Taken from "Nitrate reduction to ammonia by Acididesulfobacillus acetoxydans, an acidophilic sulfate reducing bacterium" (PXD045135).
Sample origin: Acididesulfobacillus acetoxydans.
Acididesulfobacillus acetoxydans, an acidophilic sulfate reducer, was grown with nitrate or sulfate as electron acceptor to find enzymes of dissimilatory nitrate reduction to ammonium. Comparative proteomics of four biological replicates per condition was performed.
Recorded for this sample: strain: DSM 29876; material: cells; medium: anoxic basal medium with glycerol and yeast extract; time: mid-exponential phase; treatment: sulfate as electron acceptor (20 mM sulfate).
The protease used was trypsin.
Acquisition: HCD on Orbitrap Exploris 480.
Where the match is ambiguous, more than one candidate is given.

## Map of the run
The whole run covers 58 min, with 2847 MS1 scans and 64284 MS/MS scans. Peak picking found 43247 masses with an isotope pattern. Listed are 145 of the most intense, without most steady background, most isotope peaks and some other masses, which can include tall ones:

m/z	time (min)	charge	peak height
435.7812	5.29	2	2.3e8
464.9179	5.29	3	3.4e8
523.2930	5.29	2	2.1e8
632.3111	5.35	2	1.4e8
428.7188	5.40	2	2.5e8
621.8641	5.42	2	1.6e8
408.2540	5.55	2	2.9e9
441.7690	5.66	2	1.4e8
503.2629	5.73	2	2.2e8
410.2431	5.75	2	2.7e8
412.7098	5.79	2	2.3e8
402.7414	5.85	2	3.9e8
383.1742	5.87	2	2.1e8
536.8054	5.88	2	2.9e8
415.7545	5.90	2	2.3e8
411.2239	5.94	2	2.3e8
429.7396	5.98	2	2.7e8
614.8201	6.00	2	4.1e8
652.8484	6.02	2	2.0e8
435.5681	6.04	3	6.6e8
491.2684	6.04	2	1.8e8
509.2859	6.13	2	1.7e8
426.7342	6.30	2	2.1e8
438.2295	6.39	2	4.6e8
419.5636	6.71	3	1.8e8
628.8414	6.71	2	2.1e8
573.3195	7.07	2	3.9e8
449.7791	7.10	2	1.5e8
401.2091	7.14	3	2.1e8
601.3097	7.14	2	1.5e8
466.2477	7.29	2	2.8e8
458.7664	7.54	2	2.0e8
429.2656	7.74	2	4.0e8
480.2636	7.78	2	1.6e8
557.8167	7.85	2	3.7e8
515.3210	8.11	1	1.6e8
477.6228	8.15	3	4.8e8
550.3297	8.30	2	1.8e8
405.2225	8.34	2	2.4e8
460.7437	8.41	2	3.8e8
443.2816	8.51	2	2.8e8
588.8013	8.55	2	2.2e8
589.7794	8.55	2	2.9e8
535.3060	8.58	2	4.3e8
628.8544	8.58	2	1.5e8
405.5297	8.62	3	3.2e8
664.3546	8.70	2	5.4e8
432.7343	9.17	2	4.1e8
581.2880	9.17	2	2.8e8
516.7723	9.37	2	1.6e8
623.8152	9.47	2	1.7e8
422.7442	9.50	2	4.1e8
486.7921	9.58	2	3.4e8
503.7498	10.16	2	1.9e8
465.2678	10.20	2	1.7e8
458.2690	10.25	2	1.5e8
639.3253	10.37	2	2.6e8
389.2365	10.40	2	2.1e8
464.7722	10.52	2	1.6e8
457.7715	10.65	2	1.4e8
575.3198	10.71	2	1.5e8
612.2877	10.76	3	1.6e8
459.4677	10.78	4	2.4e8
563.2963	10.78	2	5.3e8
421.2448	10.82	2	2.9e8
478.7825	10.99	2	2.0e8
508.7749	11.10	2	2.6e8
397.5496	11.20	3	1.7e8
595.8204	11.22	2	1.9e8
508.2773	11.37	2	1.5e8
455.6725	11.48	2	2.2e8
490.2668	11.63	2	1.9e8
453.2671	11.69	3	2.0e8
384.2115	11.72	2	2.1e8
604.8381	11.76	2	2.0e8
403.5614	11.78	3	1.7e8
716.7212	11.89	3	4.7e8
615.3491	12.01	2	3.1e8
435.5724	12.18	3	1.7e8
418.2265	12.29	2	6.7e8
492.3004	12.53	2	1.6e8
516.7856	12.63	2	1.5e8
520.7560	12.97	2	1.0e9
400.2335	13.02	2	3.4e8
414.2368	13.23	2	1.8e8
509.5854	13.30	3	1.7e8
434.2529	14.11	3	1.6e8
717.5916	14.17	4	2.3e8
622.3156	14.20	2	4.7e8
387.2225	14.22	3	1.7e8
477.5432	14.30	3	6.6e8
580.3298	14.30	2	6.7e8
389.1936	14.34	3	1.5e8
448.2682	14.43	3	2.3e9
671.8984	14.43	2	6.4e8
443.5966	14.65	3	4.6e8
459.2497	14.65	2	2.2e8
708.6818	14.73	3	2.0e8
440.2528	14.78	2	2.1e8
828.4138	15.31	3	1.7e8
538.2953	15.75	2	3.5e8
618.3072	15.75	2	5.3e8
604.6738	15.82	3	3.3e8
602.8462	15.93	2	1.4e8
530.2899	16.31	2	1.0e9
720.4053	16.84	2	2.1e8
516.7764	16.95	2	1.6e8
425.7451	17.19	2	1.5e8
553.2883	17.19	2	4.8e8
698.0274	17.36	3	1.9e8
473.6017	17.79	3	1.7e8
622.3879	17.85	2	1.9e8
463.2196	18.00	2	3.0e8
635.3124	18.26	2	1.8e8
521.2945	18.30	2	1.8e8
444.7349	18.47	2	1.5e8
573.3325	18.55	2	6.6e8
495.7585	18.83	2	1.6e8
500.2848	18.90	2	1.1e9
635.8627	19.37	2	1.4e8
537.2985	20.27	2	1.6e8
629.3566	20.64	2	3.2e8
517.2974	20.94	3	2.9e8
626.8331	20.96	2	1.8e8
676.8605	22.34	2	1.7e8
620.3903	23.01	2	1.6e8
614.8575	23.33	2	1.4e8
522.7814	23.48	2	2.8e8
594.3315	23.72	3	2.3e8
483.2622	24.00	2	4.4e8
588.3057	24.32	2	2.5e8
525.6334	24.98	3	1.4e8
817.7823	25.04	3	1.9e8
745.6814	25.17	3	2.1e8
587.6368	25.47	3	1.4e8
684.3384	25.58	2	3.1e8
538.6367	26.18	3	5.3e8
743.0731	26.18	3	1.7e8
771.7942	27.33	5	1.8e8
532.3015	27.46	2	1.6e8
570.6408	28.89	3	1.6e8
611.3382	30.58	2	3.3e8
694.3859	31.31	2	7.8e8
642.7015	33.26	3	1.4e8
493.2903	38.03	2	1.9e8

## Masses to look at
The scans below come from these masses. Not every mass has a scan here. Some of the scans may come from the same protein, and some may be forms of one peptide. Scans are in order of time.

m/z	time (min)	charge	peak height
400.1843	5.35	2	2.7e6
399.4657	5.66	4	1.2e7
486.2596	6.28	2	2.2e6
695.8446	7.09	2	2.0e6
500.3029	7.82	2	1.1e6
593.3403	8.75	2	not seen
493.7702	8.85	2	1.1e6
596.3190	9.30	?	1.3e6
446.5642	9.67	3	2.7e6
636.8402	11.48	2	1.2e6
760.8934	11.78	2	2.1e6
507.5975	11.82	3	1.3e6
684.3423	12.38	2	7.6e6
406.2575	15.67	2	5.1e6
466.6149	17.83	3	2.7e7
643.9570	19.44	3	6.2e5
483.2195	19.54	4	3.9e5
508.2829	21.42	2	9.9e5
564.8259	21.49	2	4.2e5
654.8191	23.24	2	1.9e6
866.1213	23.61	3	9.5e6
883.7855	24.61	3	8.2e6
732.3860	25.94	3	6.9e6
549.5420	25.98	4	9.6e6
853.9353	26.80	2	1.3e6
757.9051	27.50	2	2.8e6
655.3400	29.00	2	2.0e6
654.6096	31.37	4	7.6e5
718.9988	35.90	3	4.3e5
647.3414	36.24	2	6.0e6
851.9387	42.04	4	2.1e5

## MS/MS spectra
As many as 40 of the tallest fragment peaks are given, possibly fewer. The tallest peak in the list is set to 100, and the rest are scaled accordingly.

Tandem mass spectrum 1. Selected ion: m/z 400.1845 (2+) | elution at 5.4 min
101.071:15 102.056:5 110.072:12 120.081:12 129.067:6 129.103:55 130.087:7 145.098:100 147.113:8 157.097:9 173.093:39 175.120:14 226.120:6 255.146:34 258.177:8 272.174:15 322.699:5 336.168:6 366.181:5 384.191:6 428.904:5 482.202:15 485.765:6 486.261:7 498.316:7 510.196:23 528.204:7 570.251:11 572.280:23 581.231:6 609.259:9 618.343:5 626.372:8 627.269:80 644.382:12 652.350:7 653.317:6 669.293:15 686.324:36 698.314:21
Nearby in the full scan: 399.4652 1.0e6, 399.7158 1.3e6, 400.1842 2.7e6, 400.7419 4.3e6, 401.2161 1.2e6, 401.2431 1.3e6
Peptide call: TAGGEEHV
Probability: 99%
Alternatives: none
From: CO dehydrogenase flavoprotein C-terminal domain (DEACI_0300, A0A8S0W5B7)
Labelled peaks: 145.098 a2; 627.269 y6; 173.093 b2; 255.146 y2; 698.314 y7; 101.071 int AG-CO; 110.072 imm. H; 570.251 y5; 609.259 y6-H2O; 129.067 int AG; 384.191 y3; 102.056 imm. E; 366.181 y3-H2O

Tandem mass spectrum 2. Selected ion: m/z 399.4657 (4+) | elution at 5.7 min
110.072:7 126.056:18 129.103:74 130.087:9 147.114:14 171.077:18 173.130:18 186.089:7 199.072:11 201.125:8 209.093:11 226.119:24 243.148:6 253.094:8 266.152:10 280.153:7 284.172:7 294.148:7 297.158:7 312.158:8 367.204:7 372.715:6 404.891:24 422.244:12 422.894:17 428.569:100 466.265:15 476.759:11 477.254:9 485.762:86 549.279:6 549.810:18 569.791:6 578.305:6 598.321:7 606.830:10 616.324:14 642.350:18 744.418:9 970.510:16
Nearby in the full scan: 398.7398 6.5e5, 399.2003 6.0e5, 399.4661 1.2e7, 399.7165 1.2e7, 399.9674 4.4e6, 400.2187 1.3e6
Peptide call: KFAMGEPTPYLVNK
Probability: 50%
Alternatives: none
From: Aspartate carbamoyltransferase (DEACI_0289, A0A8S0Y0B3), if the peptide is right
Labelled peaks: 129.103 y1-H2O; 466.265 y8 2+; 147.114 y1; 130.087 y1-NH3

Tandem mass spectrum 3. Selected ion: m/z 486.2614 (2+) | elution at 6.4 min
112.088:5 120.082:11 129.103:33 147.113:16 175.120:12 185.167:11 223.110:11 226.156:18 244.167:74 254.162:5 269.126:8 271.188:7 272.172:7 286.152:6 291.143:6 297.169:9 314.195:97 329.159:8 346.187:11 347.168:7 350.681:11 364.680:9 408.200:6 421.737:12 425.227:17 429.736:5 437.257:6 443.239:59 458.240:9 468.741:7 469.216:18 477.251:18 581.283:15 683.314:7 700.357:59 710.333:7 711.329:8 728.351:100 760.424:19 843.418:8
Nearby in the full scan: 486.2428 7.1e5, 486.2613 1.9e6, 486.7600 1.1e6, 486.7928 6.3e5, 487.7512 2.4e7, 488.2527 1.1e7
Peptide call: ERHTGFPK
Probability: 99%
Alternatives: none
From: CRISPR system Cmr subunit Cmr4 (DEACI_0430, A0A8S0VYA5)
Labelled peaks: 728.351 b6; 244.167 y2; 700.357 a6; 129.103 y1-H2O; 226.156 y2-H2O; 477.251 parent-H2O 2+; 147.113 y1; 581.283 b5; 421.737 y7 2+; 120.082 imm. F; 364.680 b6 2+; 269.126 b2-NH3; 711.329 b6-NH3; 710.333 b6-H2O; 291.143 b5 2+; 286.152 b2; 112.088 imm. R-NH3

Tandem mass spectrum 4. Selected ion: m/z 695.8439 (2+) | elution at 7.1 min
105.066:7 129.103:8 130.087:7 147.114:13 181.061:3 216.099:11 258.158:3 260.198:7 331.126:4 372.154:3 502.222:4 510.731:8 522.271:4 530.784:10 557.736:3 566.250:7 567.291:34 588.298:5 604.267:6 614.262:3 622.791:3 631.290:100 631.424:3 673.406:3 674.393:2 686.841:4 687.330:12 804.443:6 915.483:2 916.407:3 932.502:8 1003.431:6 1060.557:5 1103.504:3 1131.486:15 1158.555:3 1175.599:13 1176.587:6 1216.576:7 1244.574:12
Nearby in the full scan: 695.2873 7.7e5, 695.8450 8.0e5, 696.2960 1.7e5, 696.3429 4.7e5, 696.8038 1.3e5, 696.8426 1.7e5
Peptide call: SQDQQMREQIK
Probability: 99%
Alternatives: none
From: Uncharacterized protein (DEACI_1047, A0A8S0WM92)
Labelled peaks: 1131.486 b9; 1175.599 y9; 147.114 y1; 687.330 parent-NH3 2+; 1244.574 b10; 216.099 b2; 530.784 y8 2+; 129.103 y1-H2O; 932.502 y7; 260.198 y2; 566.250 b9 2+; 130.087 y1-NH3; 1216.576 a10; 804.443 y6; 1003.431 b8; 1060.557 y8; 588.298 y9 2+; 686.841 parent-H2O 2+; 522.271 y8-NH3 2+; 331.126 b3; 502.222 b8 2+; 1158.555 y9-NH3; 622.791 b10 2+; 557.736 b9-NH3 2+; 673.406 y5; 372.154 int QDQ; 915.483 y7-NH3

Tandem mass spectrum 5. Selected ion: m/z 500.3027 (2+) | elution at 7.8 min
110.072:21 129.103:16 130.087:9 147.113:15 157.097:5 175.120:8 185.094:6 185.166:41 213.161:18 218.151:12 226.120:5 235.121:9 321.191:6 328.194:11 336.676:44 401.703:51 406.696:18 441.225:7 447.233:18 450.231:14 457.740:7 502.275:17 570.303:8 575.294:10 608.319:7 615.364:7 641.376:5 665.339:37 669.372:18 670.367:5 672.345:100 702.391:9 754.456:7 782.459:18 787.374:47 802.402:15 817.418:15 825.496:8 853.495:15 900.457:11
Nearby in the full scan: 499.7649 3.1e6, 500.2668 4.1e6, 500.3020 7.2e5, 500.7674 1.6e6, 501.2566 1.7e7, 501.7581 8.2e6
Peptide call: LVADNRLAK
Probability: 60%
Alternatives: none
From: GDP-mannose 4,6 dehydratase (DEACI_0555, A0A8S0VW22), if the peptide is right
Labelled peaks: 185.166 a2; 213.161 b2; 782.459 b7; 669.372 b6; 129.103 y1-H2O; 853.495 b8; 147.113 y1; 218.151 y2; 130.087 y1-NH3; 825.496 a8; 754.456 a7; 641.376 a6
Further peaks fit a co-eluting peptide: SPDSIGQAAR, charge 2, m/z 501.26; its peaks: 175.120 y1; 185.094 b2; 502.275 y5; 615.364 y6; 702.391 y7; 817.418 y8

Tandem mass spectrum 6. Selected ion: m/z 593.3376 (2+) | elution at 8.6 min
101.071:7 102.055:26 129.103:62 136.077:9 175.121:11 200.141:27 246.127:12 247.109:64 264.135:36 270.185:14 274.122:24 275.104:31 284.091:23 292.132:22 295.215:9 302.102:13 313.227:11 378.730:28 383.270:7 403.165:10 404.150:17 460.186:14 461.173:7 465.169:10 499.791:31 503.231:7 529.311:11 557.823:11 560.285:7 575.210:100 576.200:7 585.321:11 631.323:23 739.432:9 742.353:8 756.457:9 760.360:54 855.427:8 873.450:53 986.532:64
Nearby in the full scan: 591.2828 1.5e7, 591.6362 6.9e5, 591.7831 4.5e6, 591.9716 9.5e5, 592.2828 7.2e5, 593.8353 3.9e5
Peptide call: AKLLEAEQQR
Probability: 99%
Alternatives: none
From: Antitoxin (DEACI_2872, A0A8S0W8Y7)
Labelled peaks: 986.532 y8; 760.360 y6; 873.450 y7; 200.141 b2; 102.055 imm. E; 631.323 y5; 557.823 y9 2+; 313.227 b3; 175.121 y1; 295.215 b3-H2O; 742.353 y6-H2O; 560.285 y4; 101.071 imm. Q

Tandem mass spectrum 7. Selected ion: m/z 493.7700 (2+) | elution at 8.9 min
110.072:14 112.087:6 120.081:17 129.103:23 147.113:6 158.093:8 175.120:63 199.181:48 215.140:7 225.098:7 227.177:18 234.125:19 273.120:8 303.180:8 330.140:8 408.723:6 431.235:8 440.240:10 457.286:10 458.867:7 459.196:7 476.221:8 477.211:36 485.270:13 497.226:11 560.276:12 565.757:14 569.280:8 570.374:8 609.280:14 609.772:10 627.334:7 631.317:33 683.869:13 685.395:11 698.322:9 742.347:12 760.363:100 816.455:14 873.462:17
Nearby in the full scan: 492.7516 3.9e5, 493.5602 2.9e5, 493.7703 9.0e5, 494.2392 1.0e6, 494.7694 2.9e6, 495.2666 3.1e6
Against scan 6, this peptide measures about 199.14 Da lighter. Shared peaks include scan 6's y1, y4, y5 and y6.
Peptide call: LLEAEQQR
Probability: 99%
Alternatives: none
From: Antitoxin (DEACI_2872, A0A8S0W8Y7)
Labelled peaks: 760.363 y6; 175.120 y1; 199.181 a2; 631.317 y5; 227.177 b2; 560.276 y4; 742.347 y6-H2O; 431.235 y3; 303.180 y2; 158.093 y1-NH3; 112.087 imm. R-NH3

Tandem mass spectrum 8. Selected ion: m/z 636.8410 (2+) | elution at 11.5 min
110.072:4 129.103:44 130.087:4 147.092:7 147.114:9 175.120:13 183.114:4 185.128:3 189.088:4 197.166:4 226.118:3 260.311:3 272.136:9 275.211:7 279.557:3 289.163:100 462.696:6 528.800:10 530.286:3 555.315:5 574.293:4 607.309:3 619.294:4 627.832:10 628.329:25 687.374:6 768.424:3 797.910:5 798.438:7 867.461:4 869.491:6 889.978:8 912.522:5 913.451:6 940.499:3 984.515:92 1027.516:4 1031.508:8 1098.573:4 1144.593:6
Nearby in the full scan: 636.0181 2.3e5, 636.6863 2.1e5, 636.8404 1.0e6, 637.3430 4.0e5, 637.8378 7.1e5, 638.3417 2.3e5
Peptide call: SEVNRLVADNR
Probability: 99%
Alternatives: none
From: GDP-mannose 4,6 dehydratase (DEACI_0555, A0A8S0VW22)
Labelled peaks: 289.163 y2; 984.515 b9; 628.329 parent-NH3 2+; 175.120 y1; 627.832 parent-H2O 2+; 528.800 y9 2+; 272.136 y2-NH3; 798.438 b7; 869.491 b8; 687.374 y6; 1098.573 b10; 574.293 y5; 189.088 a2; 940.499 y8-NH3

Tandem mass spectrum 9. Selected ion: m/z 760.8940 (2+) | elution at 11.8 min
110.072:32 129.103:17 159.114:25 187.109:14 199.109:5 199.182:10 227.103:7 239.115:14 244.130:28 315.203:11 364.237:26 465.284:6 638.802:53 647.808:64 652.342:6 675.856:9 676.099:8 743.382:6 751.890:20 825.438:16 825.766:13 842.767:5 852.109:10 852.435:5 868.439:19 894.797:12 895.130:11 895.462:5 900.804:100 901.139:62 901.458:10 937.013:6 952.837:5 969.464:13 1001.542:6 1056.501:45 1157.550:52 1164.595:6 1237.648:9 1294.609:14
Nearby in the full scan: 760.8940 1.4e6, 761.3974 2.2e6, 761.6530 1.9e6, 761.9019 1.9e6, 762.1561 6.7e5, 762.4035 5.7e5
Peptide call: LIHTSTSEVYGSAR
Probability: 90%
Alternatives: none
From: GDP-mannose 4,6 dehydratase (DEACI_0555, A0A8S0VW22)
Labelled peaks: 647.808 y12 2+; 638.802 y12-H2O 2+; 1157.550 y11; 1056.501 y10; 110.072 imm. H; 364.237 b3; 751.890 parent-H2O 2+; 1294.609 y12; 239.115 int HT; 969.464 y9; 199.182 a2; 465.284 b4; 652.342 y6

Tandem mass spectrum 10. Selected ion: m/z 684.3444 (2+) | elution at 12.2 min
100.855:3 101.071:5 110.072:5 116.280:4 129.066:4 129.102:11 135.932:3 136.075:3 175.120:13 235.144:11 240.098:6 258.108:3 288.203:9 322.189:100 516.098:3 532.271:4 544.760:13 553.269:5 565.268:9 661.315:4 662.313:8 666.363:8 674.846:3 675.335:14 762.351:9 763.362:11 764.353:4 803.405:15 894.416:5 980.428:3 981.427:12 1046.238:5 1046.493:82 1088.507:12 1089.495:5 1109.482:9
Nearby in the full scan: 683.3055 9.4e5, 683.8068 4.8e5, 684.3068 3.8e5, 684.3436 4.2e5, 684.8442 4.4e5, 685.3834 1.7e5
Peptide call: YVPTRADQDFR
Probability: 90%
Alternatives: none
From: Aminotransferase (DEACI_1965, A0A8S0VXT4)
Labelled peaks: 322.189 y2; 1046.493 b9; 803.405 b7; 675.335 parent-H2O 2+; 544.760 y9-NH3 2+; 175.120 y1; 1088.507 y9-NH3; 235.144 a2; 565.268 y4; 553.269 y9 2+; 101.071 imm. Q; 136.075 imm. Y

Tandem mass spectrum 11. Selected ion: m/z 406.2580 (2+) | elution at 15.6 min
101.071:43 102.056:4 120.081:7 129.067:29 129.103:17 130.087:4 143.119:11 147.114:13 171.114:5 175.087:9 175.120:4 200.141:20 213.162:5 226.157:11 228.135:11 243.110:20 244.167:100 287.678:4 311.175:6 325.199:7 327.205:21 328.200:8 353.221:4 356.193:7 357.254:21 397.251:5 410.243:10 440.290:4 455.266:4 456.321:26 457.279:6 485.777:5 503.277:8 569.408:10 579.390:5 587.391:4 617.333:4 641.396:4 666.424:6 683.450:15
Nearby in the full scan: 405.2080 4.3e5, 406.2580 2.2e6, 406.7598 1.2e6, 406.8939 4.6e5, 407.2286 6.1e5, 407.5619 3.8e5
Peptide call: GANIVIPK
Probability: 99%
Alternatives: none
From: Aspartate carbamoyltransferase (DEACI_0289, A0A8S0Y0B3)
Labelled peaks: 244.167 y2; 101.071 a2; 129.067 b2; 456.321 y4; 357.254 y3; 327.205 int NIV; 200.141 int NI-CO; 243.110 b3; 129.103 y1-H2O; 683.450 y6; 147.114 y1; 228.135 int NI; 226.157 y2-H2O; 569.408 y5; 328.200 a4; 356.193 b4; 666.424 y6-NH3; 397.251 parent-H2O 2+; 213.162 int IV; 440.290 int NIVI; 455.266 b5; 130.087 y1-NH3

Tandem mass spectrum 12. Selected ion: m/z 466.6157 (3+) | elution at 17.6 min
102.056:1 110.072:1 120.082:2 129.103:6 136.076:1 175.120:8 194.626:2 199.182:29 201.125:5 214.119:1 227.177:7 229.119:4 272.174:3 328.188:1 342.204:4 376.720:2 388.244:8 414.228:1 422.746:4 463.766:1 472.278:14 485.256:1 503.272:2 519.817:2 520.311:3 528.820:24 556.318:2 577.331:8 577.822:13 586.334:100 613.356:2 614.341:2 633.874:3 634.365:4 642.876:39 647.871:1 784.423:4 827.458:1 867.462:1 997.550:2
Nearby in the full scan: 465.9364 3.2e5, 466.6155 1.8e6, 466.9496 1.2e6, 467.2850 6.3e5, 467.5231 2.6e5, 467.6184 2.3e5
Peptide call: LLDIVNVKDGRR
Probability: 99%
Alternatives: none
From: Sporulation protein, YlmC/YmxH (DEACI_0179, A0A8S0W563)
Labelled peaks: 586.334 y10 2+; 642.876 y11 2+; 199.182 a2; 528.820 y9 2+; 472.278 y8 2+; 577.822 y10-NH3 2+; 577.331 y10-H2O 2+; 175.120 y1; 388.244 y3; 227.177 b2; 201.125 int LD-CO; 634.365 y11-NH3 2+; 422.746 y7 2+; 342.204 b3; 229.119 int LD; 633.874 y11-H2O 2+; 520.311 y9-NH3 2+; 194.626 y3 2+; 503.272 y4; 613.356 y5-H2O; 614.341 y5-NH3; 519.817 y9-H2O 2+; 214.119 int VN; 328.188 int DIV; 827.458 y7-NH3; 485.256 y4-H2O; 414.228 y7-NH3 2+; 463.766 y8-NH3 2+

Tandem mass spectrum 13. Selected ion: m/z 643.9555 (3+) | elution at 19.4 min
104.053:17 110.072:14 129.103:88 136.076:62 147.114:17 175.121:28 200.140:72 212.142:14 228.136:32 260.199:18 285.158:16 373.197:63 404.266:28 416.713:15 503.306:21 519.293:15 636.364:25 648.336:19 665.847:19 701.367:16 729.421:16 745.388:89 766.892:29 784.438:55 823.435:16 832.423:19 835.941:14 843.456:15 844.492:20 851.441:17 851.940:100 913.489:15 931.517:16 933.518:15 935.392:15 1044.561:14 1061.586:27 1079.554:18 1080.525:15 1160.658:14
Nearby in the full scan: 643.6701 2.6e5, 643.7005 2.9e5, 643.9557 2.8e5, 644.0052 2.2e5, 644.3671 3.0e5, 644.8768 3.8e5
Peptide call: MEWHYTSYSPEDTRK
Probability: 90%
Alternatives: none
From: tRNA threonylcarbamoyladenosine biosynthesis protein TsaE (DEACI_0622, A0A8S0Y2E8)
Labelled peaks: 745.388 y6; 129.103 y1-H2O; 373.197 y6 2+; 136.076 imm. Y; 404.266 y3; 648.336 y5; 832.423 y7; 147.114 y1; 104.053 imm. M; 416.713 y7 2+; 519.293 y4; 110.072 imm. H

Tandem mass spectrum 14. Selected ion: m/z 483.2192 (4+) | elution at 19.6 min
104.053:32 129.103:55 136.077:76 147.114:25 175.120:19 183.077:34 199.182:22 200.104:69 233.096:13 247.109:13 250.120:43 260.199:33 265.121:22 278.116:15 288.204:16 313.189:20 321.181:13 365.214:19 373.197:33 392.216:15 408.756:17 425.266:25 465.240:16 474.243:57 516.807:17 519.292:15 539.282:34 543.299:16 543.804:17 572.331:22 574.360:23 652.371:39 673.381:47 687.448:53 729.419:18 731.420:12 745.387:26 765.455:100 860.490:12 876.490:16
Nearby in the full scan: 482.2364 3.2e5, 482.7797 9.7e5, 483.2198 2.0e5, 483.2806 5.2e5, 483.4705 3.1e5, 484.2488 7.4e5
The same neutral mass as scan 13, at another charge and at about the same time. Shared peaks include that scan's y1, y4, y6 and y6 2+.
Peptide call: MEWHYTSYSPEDTRK
Probability: 60%
Alternatives: none
From: tRNA threonylcarbamoyladenosine biosynthesis protein TsaE (DEACI_0622, A0A8S0Y2E8), if the peptide is right
Labelled peaks: 136.077 imm. Y; 129.103 y1-H2O; 373.197 y6 2+; 104.053 imm. M; 745.387 y6; 147.114 y1; 519.292 y4; 233.096 a2
Further peaks fit a co-eluting peptide: AQLIFASSK, charge 2, m/z 482.78; its peaks: 200.104 b2; 313.189 b3; 392.216 y4; 539.282 y5; 765.455 y7

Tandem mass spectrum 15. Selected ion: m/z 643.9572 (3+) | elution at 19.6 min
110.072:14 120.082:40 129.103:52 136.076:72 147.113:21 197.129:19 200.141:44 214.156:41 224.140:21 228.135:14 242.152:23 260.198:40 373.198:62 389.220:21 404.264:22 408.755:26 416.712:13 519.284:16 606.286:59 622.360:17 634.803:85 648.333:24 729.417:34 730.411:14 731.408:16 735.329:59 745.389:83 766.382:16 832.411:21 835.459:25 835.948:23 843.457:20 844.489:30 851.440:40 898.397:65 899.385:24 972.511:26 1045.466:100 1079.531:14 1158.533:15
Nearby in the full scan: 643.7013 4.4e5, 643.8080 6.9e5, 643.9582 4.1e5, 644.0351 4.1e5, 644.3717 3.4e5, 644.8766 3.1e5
The same precursor as scan 13 and at about the same time. The peaks in common include scan 13's y1, y3, y4, y5, y6, y6 2+, y7 and y7 2+.
Peptide call: MEWHYTSYSPEDTRK
Probability: 90%
Alternatives: none
From: tRNA threonylcarbamoyladenosine biosynthesis protein TsaE (DEACI_0622, A0A8S0Y2E8)
Labelled peaks: 745.389 y6; 136.076 imm. Y; 373.198 y6 2+; 129.103 y1-H2O; 648.333 y5; 404.264 y3; 147.113 y1; 832.411 y7; 519.284 y4; 110.072 imm. H; 416.712 y7 2+
Further peaks fit a co-eluting peptide: QLFYETESNR, charge 2, m/z 643.81; its peaks: 242.152 b2; 389.220 b3; 606.286 y5; 735.329 y6; 898.397 y7; 1045.466 y8

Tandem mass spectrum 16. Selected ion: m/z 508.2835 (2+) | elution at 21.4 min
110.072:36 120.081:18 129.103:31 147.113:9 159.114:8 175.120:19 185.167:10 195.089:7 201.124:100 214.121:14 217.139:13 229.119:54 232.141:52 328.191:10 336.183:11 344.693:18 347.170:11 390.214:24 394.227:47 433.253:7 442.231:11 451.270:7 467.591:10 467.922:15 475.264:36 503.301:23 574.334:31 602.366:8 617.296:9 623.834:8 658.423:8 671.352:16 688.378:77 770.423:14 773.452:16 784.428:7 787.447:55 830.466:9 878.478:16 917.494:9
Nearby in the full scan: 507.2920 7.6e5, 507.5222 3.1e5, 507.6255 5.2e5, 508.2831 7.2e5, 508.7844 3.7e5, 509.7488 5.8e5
Peptide call: DIVNVKDGR
Probability: 99%
Alternatives: none
From: Sporulation protein, YlmC/YmxH (DEACI_0179, A0A8S0W563)
Labelled peaks: 201.124 a2; 688.378 y6; 787.447 y7; 229.119 b2; 232.141 y2; 394.227 y7 2+; 475.264 y4; 574.334 y5; 175.120 y1; 344.693 y6 2+; 671.352 y6-NH3; 214.121 int VN; 770.423 y7-NH3; 347.170 y3; 336.183 y6-NH3 2+; 442.231 b4; 328.191 b3; 784.428 b7

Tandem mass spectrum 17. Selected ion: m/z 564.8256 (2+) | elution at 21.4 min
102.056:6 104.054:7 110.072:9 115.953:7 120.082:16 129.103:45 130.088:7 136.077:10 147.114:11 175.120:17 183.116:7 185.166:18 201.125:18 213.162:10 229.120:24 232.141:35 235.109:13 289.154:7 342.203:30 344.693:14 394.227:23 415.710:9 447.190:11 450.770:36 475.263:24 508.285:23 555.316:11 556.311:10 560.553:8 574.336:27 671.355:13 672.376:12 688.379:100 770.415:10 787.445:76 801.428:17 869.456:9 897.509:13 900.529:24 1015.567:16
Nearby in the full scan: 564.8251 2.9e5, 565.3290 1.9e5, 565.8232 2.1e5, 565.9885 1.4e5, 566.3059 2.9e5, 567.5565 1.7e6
Against scan 16, the neutral mass is about 113.08 Da heavier. Recurring here: scan 16's y1, y2, y4, y5, y6, y6 2+, y7 and y7 2+. Moved by the same mass: that scan's b2 to 342.203 (b3 here), b4 to 555.316 (b5 here), b7 to 897.509 (b8 here).
Peptide call: LDIVNVKDGR
Probability: 99%
Alternatives: none
From: Sporulation protein, YlmC/YmxH (DEACI_0179, A0A8S0W563)
Labelled peaks: 688.379 y6; 787.445 y7; 450.770 y8 2+; 232.141 y2; 342.203 b3; 574.336 y5; 900.529 y8; 475.263 y4; 229.120 b2; 394.227 y7 2+; 508.285 y9 2+; 185.166 int IV-CO; 201.125 a2; 175.120 y1; 1015.567 y9; 344.693 y6 2+; 671.355 y6-NH3; 897.509 b8; 555.316 b5; 770.415 y7-NH3; 213.162 int IV; 556.311 parent-NH3 2+

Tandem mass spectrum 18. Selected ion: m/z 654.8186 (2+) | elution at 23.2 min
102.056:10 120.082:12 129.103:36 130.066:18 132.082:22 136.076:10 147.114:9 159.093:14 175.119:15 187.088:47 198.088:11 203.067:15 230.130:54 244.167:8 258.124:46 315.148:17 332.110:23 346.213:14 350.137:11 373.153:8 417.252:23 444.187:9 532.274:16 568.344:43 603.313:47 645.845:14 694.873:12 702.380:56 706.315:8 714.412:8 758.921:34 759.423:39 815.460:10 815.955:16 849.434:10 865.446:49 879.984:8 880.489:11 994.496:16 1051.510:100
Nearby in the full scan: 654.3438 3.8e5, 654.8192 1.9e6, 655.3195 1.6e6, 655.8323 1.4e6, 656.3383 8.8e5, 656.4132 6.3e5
Peptide call: AWGEYVADAAQK
Probability: 99%
Alternatives: none
From: Uncharacterized protein (DEACI_2859, A0A8S0XC92)
Labelled peaks: 1051.510 y10; 702.380 y7; 230.130 a2; 865.446 y8; 603.313 y6; 258.124 b2; 129.103 y1-H2O; 417.252 y4; 315.148 b3; 532.274 y5; 994.496 y9; 159.093 imm. W; 346.213 y3; 350.137 int GEY; 136.076 imm. Y; 102.056 imm. E; 147.114 y1; 444.187 b4; 706.315 b6; 373.153 int WGE

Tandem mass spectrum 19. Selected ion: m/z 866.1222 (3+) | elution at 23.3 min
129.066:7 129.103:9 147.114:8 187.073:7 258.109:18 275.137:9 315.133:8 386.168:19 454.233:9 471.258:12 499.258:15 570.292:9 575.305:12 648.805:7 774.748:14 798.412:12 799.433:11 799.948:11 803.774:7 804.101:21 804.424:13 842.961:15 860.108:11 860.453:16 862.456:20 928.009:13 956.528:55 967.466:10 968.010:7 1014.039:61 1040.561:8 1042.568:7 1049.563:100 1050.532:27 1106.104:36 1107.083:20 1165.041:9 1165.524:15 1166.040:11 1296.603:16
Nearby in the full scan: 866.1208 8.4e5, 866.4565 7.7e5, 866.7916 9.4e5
Peptide call: AGEQLADGGLSPMVGRDEKGPTAVLK
Probability: 90%
Alternatives: none
From: Formate C-acetyltransferase (DEACI_0759, A0A8S0W6S0)
Labelled peaks: 1049.563 y21 2+; 1014.039 y20 2+; 956.528 y19 2+; 1106.104 y22 2+; 386.168 b4; 258.109 b3; 860.453 parent-NH3 3+; 842.961 y16 2+; 499.258 b5; 928.009 y18 2+; 471.258 a5; 860.108 parent-H2O 3+; 799.433 y15 2+; 129.103 y1-H2O; 570.292 b6; 147.114 y1; 315.133 int GEQ; 1040.561 y10-NH3; 187.073 int GE; 129.066 b2

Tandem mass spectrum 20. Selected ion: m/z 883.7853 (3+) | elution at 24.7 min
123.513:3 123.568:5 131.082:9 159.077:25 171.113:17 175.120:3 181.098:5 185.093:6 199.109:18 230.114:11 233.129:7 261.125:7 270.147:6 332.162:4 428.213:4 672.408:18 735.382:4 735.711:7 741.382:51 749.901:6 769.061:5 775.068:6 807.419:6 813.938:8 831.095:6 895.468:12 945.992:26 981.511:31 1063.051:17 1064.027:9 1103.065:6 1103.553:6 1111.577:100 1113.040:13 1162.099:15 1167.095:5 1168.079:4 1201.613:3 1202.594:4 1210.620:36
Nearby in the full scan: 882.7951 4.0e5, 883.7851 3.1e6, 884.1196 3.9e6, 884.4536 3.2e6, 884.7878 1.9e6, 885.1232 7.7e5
Peptide call: SAAPTPYATYQNSGRPLSDTPVSLR
Probability: 99%
Alternatives: none
From: Papain cysteine protease (DEACI_0557, A0A8S0XBP0)
Labelled peaks: 1111.577 y20 2+; 1210.620 y22 2+; 981.511 y18 2+; 945.992 y17 2+; 159.077 b2; 199.109 int PT; 672.408 y6; 1063.051 y19 2+; 171.113 int PT-CO; 1162.099 y21 2+; 895.468 y16 2+; 230.114 b3; 131.082 a2; 813.938 y15 2+; 233.129 int PY-CO; 261.125 int PY; 831.095 y23 3+; 1103.065 y20-NH3 2+; 270.147 int APT; 807.419 y22 3+; 749.901 y14 2+; 181.098 int PT-H2O; 428.213 b5; 332.162 int PYA; 1201.613 y22-H2O 2+; 175.120 y1

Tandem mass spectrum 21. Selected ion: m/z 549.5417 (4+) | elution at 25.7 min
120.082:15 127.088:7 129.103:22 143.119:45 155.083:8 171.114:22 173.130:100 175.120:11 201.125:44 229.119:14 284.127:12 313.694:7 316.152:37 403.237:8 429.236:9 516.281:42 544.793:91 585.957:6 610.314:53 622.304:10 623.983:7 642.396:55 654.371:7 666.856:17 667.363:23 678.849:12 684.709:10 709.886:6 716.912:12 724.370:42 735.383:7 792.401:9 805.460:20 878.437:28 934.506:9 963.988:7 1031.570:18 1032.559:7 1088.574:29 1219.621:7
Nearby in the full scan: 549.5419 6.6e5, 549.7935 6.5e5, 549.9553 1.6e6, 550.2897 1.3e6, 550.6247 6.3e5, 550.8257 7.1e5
Peptide call: GLVGLGDNLLEVKDHGEQSSK
Probability: 90%
Alternatives: none
From: CRISPR system Cmr subunit Cmr4 (DEACI_0430, A0A8S0VYA5)
Labelled peaks: 143.119 a2; 878.437 y16 2+; 171.114 b2; 129.103 y1-H2O; 678.849 y12 2+; 622.304 y11 2+; 792.401 y14 2+; 735.383 y13 2+; 585.957 y16 3+
Further peaks fit a co-eluting peptide: SLDLMGPEYPIKER, charge 3, m/z 549.95; its peaks: 175.120 y1; 201.125 b2; 316.152 b3; 429.236 b4; 642.396 y5; 805.460 y6; 934.506 y7; 1088.574 y9; 1219.621 y10

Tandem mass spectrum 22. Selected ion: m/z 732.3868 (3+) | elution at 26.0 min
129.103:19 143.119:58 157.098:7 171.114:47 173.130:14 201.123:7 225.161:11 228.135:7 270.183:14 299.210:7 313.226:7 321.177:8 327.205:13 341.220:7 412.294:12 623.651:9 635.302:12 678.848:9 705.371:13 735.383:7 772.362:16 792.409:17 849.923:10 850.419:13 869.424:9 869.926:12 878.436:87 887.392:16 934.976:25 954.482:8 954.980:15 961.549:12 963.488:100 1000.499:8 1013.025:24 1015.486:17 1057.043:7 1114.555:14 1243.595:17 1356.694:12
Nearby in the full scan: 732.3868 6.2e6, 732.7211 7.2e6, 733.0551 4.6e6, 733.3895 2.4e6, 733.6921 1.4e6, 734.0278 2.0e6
The same neutral mass as scan 21, in a different charge state and at about the same time. Shared peaks include scan 21's b2, y12 2+, y13 2+, y14 2+ and y16 2+.
Peptide call: GLVGLGDNLLEVKDHGEQSSK
Probability: 99%
Alternatives: none
From: CRISPR system Cmr subunit Cmr4 (DEACI_0430, A0A8S0VYA5)
Labelled peaks: 963.488 y18 2+; 878.436 y16 2+; 143.119 a2; 171.114 b2; 934.976 y17 2+; 1013.025 y19 2+; 129.103 y1-H2O; 1243.595 y11; 1015.486 y9; 792.409 y14 2+; 772.362 y7; 887.392 y8; 954.980 y18-NH3 2+; 270.183 b3; 1114.555 y10; 327.205 b4; 850.419 y15 2+ iso1; 869.926 y16-NH3 2+; 635.302 y6; 1356.694 y12; 849.923 y15 2+; 678.848 y12 2+; 869.424 y16-H2O 2+; 321.177 y3; 954.482 y18-H2O 2+; 299.210 a4; 341.220 int NLL; 228.135 int NL; 735.383 y13 2+; 157.098 int VG

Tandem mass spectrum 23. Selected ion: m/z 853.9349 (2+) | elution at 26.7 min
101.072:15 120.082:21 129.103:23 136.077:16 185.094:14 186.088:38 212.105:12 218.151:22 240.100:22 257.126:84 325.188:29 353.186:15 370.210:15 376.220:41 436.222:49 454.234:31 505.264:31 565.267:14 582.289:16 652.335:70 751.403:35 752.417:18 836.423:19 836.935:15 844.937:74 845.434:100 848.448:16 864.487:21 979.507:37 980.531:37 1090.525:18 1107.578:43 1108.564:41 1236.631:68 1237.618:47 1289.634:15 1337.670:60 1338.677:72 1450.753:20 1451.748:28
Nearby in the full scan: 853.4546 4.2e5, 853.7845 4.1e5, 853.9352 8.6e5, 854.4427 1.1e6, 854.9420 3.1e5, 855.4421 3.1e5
Peptide call: QGALTEQDLVFEGTAK
Probability: 99%
Alternatives: none
From: Dihydroxy-acid dehydratase (ilvD, A0A8S0VX72)
Labelled peaks: 845.434 parent-H2O 2+ iso1; 257.126 b3; 844.937 parent-H2O 2+; 1338.677 y12 iso1; 652.335 y6; 1337.670 y12; 1107.578 y10; 376.220 y4; 186.088 b2; 979.507 y9; 751.403 y7; 505.264 y5; 454.234 b5-NH3; 1451.748 y13 iso1; 129.103 y1-H2O; 240.100 b3-NH3; 218.151 y2; 864.487 y8; 120.082 imm. F; 1450.753 y13; 582.289 b6-H2O; 101.072 a1; 353.186 b4-NH3; 370.210 b4

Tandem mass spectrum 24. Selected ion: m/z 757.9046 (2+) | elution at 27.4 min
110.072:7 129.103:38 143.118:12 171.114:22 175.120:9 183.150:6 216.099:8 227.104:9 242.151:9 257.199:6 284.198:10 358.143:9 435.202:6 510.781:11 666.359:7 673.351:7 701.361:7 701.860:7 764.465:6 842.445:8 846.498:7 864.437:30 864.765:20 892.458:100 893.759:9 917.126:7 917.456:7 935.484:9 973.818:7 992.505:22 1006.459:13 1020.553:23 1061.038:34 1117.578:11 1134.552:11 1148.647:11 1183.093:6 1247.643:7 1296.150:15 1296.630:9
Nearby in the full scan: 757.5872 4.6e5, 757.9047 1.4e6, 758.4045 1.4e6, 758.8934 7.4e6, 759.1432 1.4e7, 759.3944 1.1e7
Peptide call: LGPIKDLDLDMER
Probability: 99%
Alternatives: none
From: Sporulation protein, YlmC/YmxH (DEACI_0179, A0A8S0W563)
Labelled peaks: 171.114 b2; 1006.459 y8; 143.118 a2; 1134.552 y9; 175.120 y1; 1247.643 y10; 701.860 y12 2+ iso1; 701.361 y12 2+; 435.202 y3
Further peaks fit a co-eluting peptide: IGLASPEMIHNWSYGEVKKPETINYR, charge 4, m/z 758.89; its peaks: 284.198 b3; 666.359 y5; 892.458 y7; 1020.553 y8; 1148.647 y9

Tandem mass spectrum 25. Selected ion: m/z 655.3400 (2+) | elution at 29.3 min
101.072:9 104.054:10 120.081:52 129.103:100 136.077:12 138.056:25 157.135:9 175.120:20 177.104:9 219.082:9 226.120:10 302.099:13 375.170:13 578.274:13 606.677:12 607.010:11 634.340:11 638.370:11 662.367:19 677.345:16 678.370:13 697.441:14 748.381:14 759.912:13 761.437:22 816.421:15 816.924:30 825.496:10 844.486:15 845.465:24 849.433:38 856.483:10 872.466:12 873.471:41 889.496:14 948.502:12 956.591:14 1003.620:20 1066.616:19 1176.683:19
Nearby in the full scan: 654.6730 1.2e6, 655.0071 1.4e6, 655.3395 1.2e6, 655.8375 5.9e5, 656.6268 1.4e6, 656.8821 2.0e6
Peptide call: ESGFQVM(ox)NLLR
Probability: 90%
Alternatives: none
From: Dihydroxy-acid dehydratase (ilvD, A0A8S0VX72)
Labelled peaks: 120.081 imm. F; 761.437 y6; 175.120 y1; 662.367 y5; 697.441 y6-CH4SO; 889.496 y7; 872.466 y7-NH3; 825.496 y7-CH4SO; 104.054 imm. M; 101.072 imm. Q

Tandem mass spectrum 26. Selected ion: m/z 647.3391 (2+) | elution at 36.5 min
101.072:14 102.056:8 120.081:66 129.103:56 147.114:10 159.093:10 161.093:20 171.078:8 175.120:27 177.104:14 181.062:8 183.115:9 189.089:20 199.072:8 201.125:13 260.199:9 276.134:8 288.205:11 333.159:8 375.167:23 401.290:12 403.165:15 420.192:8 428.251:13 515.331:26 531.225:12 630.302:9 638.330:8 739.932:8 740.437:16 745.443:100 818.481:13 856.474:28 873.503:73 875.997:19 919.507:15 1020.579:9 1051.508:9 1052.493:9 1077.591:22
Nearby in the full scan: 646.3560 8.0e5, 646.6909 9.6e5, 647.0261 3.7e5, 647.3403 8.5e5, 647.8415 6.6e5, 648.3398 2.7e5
Compared with scan 25, the neutral mass is about 16.00 Da lighter. Recurring here: scan 25's y1. Moved by the same mass: that scan's y6 to 745.443, y7 to 873.503.
Peptide call: ESGFQVMNLLR
Probability: 99%
Alternatives: none
From: Dihydroxy-acid dehydratase (ilvD, A0A8S0VX72)
Labelled peaks: 745.443 y6; 873.503 y7; 120.081 imm. F; 856.474 y7-NH3; 175.120 y1; 515.331 y4; 1077.591 y9; 189.089 a2; 403.165 b4-H2O; 101.072 imm. Q; 531.225 b5-H2O; 401.290 y3; 288.205 y2; 1020.579 y8; 420.192 int SGFQ; 276.134 int FQ; 333.159 int GFQ; 199.072 b2-H2O; 638.330 parent-H2O 2+; 102.056 a1

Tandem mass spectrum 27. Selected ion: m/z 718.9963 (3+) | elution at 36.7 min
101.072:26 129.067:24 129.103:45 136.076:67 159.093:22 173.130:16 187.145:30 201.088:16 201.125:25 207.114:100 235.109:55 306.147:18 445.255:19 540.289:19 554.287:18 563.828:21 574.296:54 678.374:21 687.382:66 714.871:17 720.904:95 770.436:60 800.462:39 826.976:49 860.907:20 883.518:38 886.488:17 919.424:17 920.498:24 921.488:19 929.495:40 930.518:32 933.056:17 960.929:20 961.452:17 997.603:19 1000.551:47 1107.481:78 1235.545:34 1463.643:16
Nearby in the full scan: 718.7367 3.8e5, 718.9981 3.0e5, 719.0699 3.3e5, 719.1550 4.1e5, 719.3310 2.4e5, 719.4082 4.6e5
Peptide call: not identified

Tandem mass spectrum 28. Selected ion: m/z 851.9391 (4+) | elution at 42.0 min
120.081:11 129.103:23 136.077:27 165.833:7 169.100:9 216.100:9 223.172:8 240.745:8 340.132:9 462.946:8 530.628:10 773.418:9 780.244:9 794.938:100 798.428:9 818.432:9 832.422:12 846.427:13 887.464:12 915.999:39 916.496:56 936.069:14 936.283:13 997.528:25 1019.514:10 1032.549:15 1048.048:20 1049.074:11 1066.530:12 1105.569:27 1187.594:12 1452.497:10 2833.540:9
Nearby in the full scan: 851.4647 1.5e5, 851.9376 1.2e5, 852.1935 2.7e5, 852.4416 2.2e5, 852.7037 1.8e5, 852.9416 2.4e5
Peptide call: IGADKLAESFYDTYELPVVTVRPFNSYGPR
Probability: 60%
Alternatives: none
From: GDP-mannose 4,6 dehydratase (DEACI_0555, A0A8S0VW22), if the peptide is right
Labelled peaks: 794.938 y14 2+; 916.496 y16 2+ iso1; 915.999 y16 2+; 1105.569 y19 2+; 136.077 imm. Y; 997.528 y17 2+; 1048.048 y18 2+; 1032.549 b10; 120.081 imm. F; 798.428 b8

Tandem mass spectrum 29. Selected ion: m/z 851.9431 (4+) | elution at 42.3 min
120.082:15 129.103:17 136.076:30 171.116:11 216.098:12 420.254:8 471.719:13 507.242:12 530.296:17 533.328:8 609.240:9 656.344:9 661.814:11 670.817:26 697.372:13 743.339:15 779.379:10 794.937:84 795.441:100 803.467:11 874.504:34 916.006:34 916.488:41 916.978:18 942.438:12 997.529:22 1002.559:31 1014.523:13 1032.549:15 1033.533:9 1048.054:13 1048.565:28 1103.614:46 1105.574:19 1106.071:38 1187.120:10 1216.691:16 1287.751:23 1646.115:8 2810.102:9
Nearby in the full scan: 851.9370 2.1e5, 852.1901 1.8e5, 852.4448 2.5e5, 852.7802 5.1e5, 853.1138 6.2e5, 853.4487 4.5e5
Peptide call: IGADKLAESFYDTYELPVVTVRPFNSYGPR
Probability: 60%
Alternatives: none
From: GDP-mannose 4,6 dehydratase (DEACI_0555, A0A8S0VW22), if the peptide is right
Labelled peaks: 795.441 y14 2+ iso1; 794.937 y14 2+; 1106.071 y19 2+ iso1; 916.006 y16 2+; 136.076 imm. Y; 997.529 y17 2+; 1105.574 y19 2+; 530.296 y14 3+; 1032.549 b10; 120.082 imm. F; 1014.523 b10-H2O; 1048.054 y18 2+; 171.116 b2; 779.379 b14-NH3 2+; 1187.120 y20 2+
Further peaks fit a co-eluting peptide: QNGDASAVQAAQQALTQAQAALTTAK, charge 3, m/z 852.78; its peaks: 743.339 b8; 803.467 y8; 874.504 y9; 942.438 b10; 1002.559 y10; 1103.614 y11; 1216.691 y12

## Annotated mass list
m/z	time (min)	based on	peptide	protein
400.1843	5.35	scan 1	TAGGEEHV	CO dehydrogenase flavoprotein C-terminal domain (A0A8S0W5B7)
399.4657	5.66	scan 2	KFAMGEPTPYLVNK (uncertain)	Aspartate carbamoyltransferase (A0A8S0Y0B3), if the peptide is right
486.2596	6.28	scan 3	ERHTGFPK	CRISPR system Cmr subunit Cmr4 (A0A8S0VYA5)
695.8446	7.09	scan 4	SQDQQMREQIK	Uncharacterized protein (A0A8S0WM92)
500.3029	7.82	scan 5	LVADNRLAK (uncertain)	GDP-mannose 4,6 dehydratase (A0A8S0VW22), if the peptide is right
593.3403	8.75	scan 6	AKLLEAEQQR	Antitoxin (A0A8S0W8Y7)
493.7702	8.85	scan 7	LLEAEQQR	Antitoxin (A0A8S0W8Y7)
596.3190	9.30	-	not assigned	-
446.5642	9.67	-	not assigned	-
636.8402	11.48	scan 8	SEVNRLVADNR	GDP-mannose 4,6 dehydratase (A0A8S0VW22)
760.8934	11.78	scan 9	LIHTSTSEVYGSAR	GDP-mannose 4,6 dehydratase (A0A8S0VW22)
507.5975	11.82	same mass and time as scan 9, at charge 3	LIHTSTSEVYGSAR	GDP-mannose 4,6 dehydratase (A0A8S0VW22)
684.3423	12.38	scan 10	YVPTRADQDFR	Aminotransferase (A0A8S0VXT4)
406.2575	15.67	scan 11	GANIVIPK	Aspartate carbamoyltransferase (A0A8S0Y0B3)
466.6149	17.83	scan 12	LLDIVNVKDGRR	Sporulation protein, YlmC/YmxH (A0A8S0W563)
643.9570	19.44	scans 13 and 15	MEWHYTSYSPEDTRK	tRNA threonylcarbamoyladenosine biosynthesis protein TsaE (A0A8S0Y2E8)
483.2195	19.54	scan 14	MEWHYTSYSPEDTRK (uncertain)	tRNA threonylcarbamoyladenosine biosynthesis protein TsaE (A0A8S0Y2E8), if the peptide is right
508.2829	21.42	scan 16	DIVNVKDGR	Sporulation protein, YlmC/YmxH (A0A8S0W563)
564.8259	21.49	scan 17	LDIVNVKDGR	Sporulation protein, YlmC/YmxH (A0A8S0W563)
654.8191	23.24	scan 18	AWGEYVADAAQK	Uncharacterized protein (A0A8S0XC92)
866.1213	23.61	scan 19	AGEQLADGGLSPMVGRDEKGPTAVLK	Formate C-acetyltransferase (A0A8S0W6S0)
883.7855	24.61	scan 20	SAAPTPYATYQNSGRPLSDTPVSLR	Papain cysteine protease (A0A8S0XBP0)
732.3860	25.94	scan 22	GLVGLGDNLLEVKDHGEQSSK	CRISPR system Cmr subunit Cmr4 (A0A8S0VYA5)
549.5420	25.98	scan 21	GLVGLGDNLLEVKDHGEQSSK	CRISPR system Cmr subunit Cmr4 (A0A8S0VYA5)
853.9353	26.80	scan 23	QGALTEQDLVFEGTAK	ilvD
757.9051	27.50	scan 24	LGPIKDLDLDMER	Sporulation protein, YlmC/YmxH (A0A8S0W563)
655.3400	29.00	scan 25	ESGFQVM(ox)NLLR	ilvD
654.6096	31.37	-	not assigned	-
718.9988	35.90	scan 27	not assigned	-
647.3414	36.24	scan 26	ESGFQVMNLLR	ilvD
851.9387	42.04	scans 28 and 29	IGADKLAESFYDTYELPVVTVRPFNSYGPR (uncertain)	GDP-mannose 4,6 dehydratase (A0A8S0VW22), if the peptide is right

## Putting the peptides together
- Scans 3, 21 and 22: 2 peptides of CRISPR system Cmr subunit Cmr4 (DEACI_0430, A0A8S0VYA5). These scans cover residues 34-41 and 299-319 of its 319 residues.
- Scans 6 and 7: 2 peptides of Antitoxin (DEACI_2872, A0A8S0W8Y7). These scans cover residues 56-65 of its 89 residues.
- Scans 8 and 9: 2 peptides of GDP-mannose 4,6 dehydratase (DEACI_0555, A0A8S0VW22). These scans cover residues 123-136 and 280-290 of its 329 residues. Scans 5, 28 and 29 may belong here too.
- Scans 12, 16, 17 and 24: 4 peptides of Sporulation protein, YlmC/YmxH (DEACI_0179, A0A8S0W563). These scans cover residues 8-32 of its 91 residues.
- Scans 23, 25 and 26: 2 peptides of Dihydroxy-acid dehydratase (ilvD, A0A8S0VX72). These scans cover residues 241-251 and 400-415 of its 567 residues.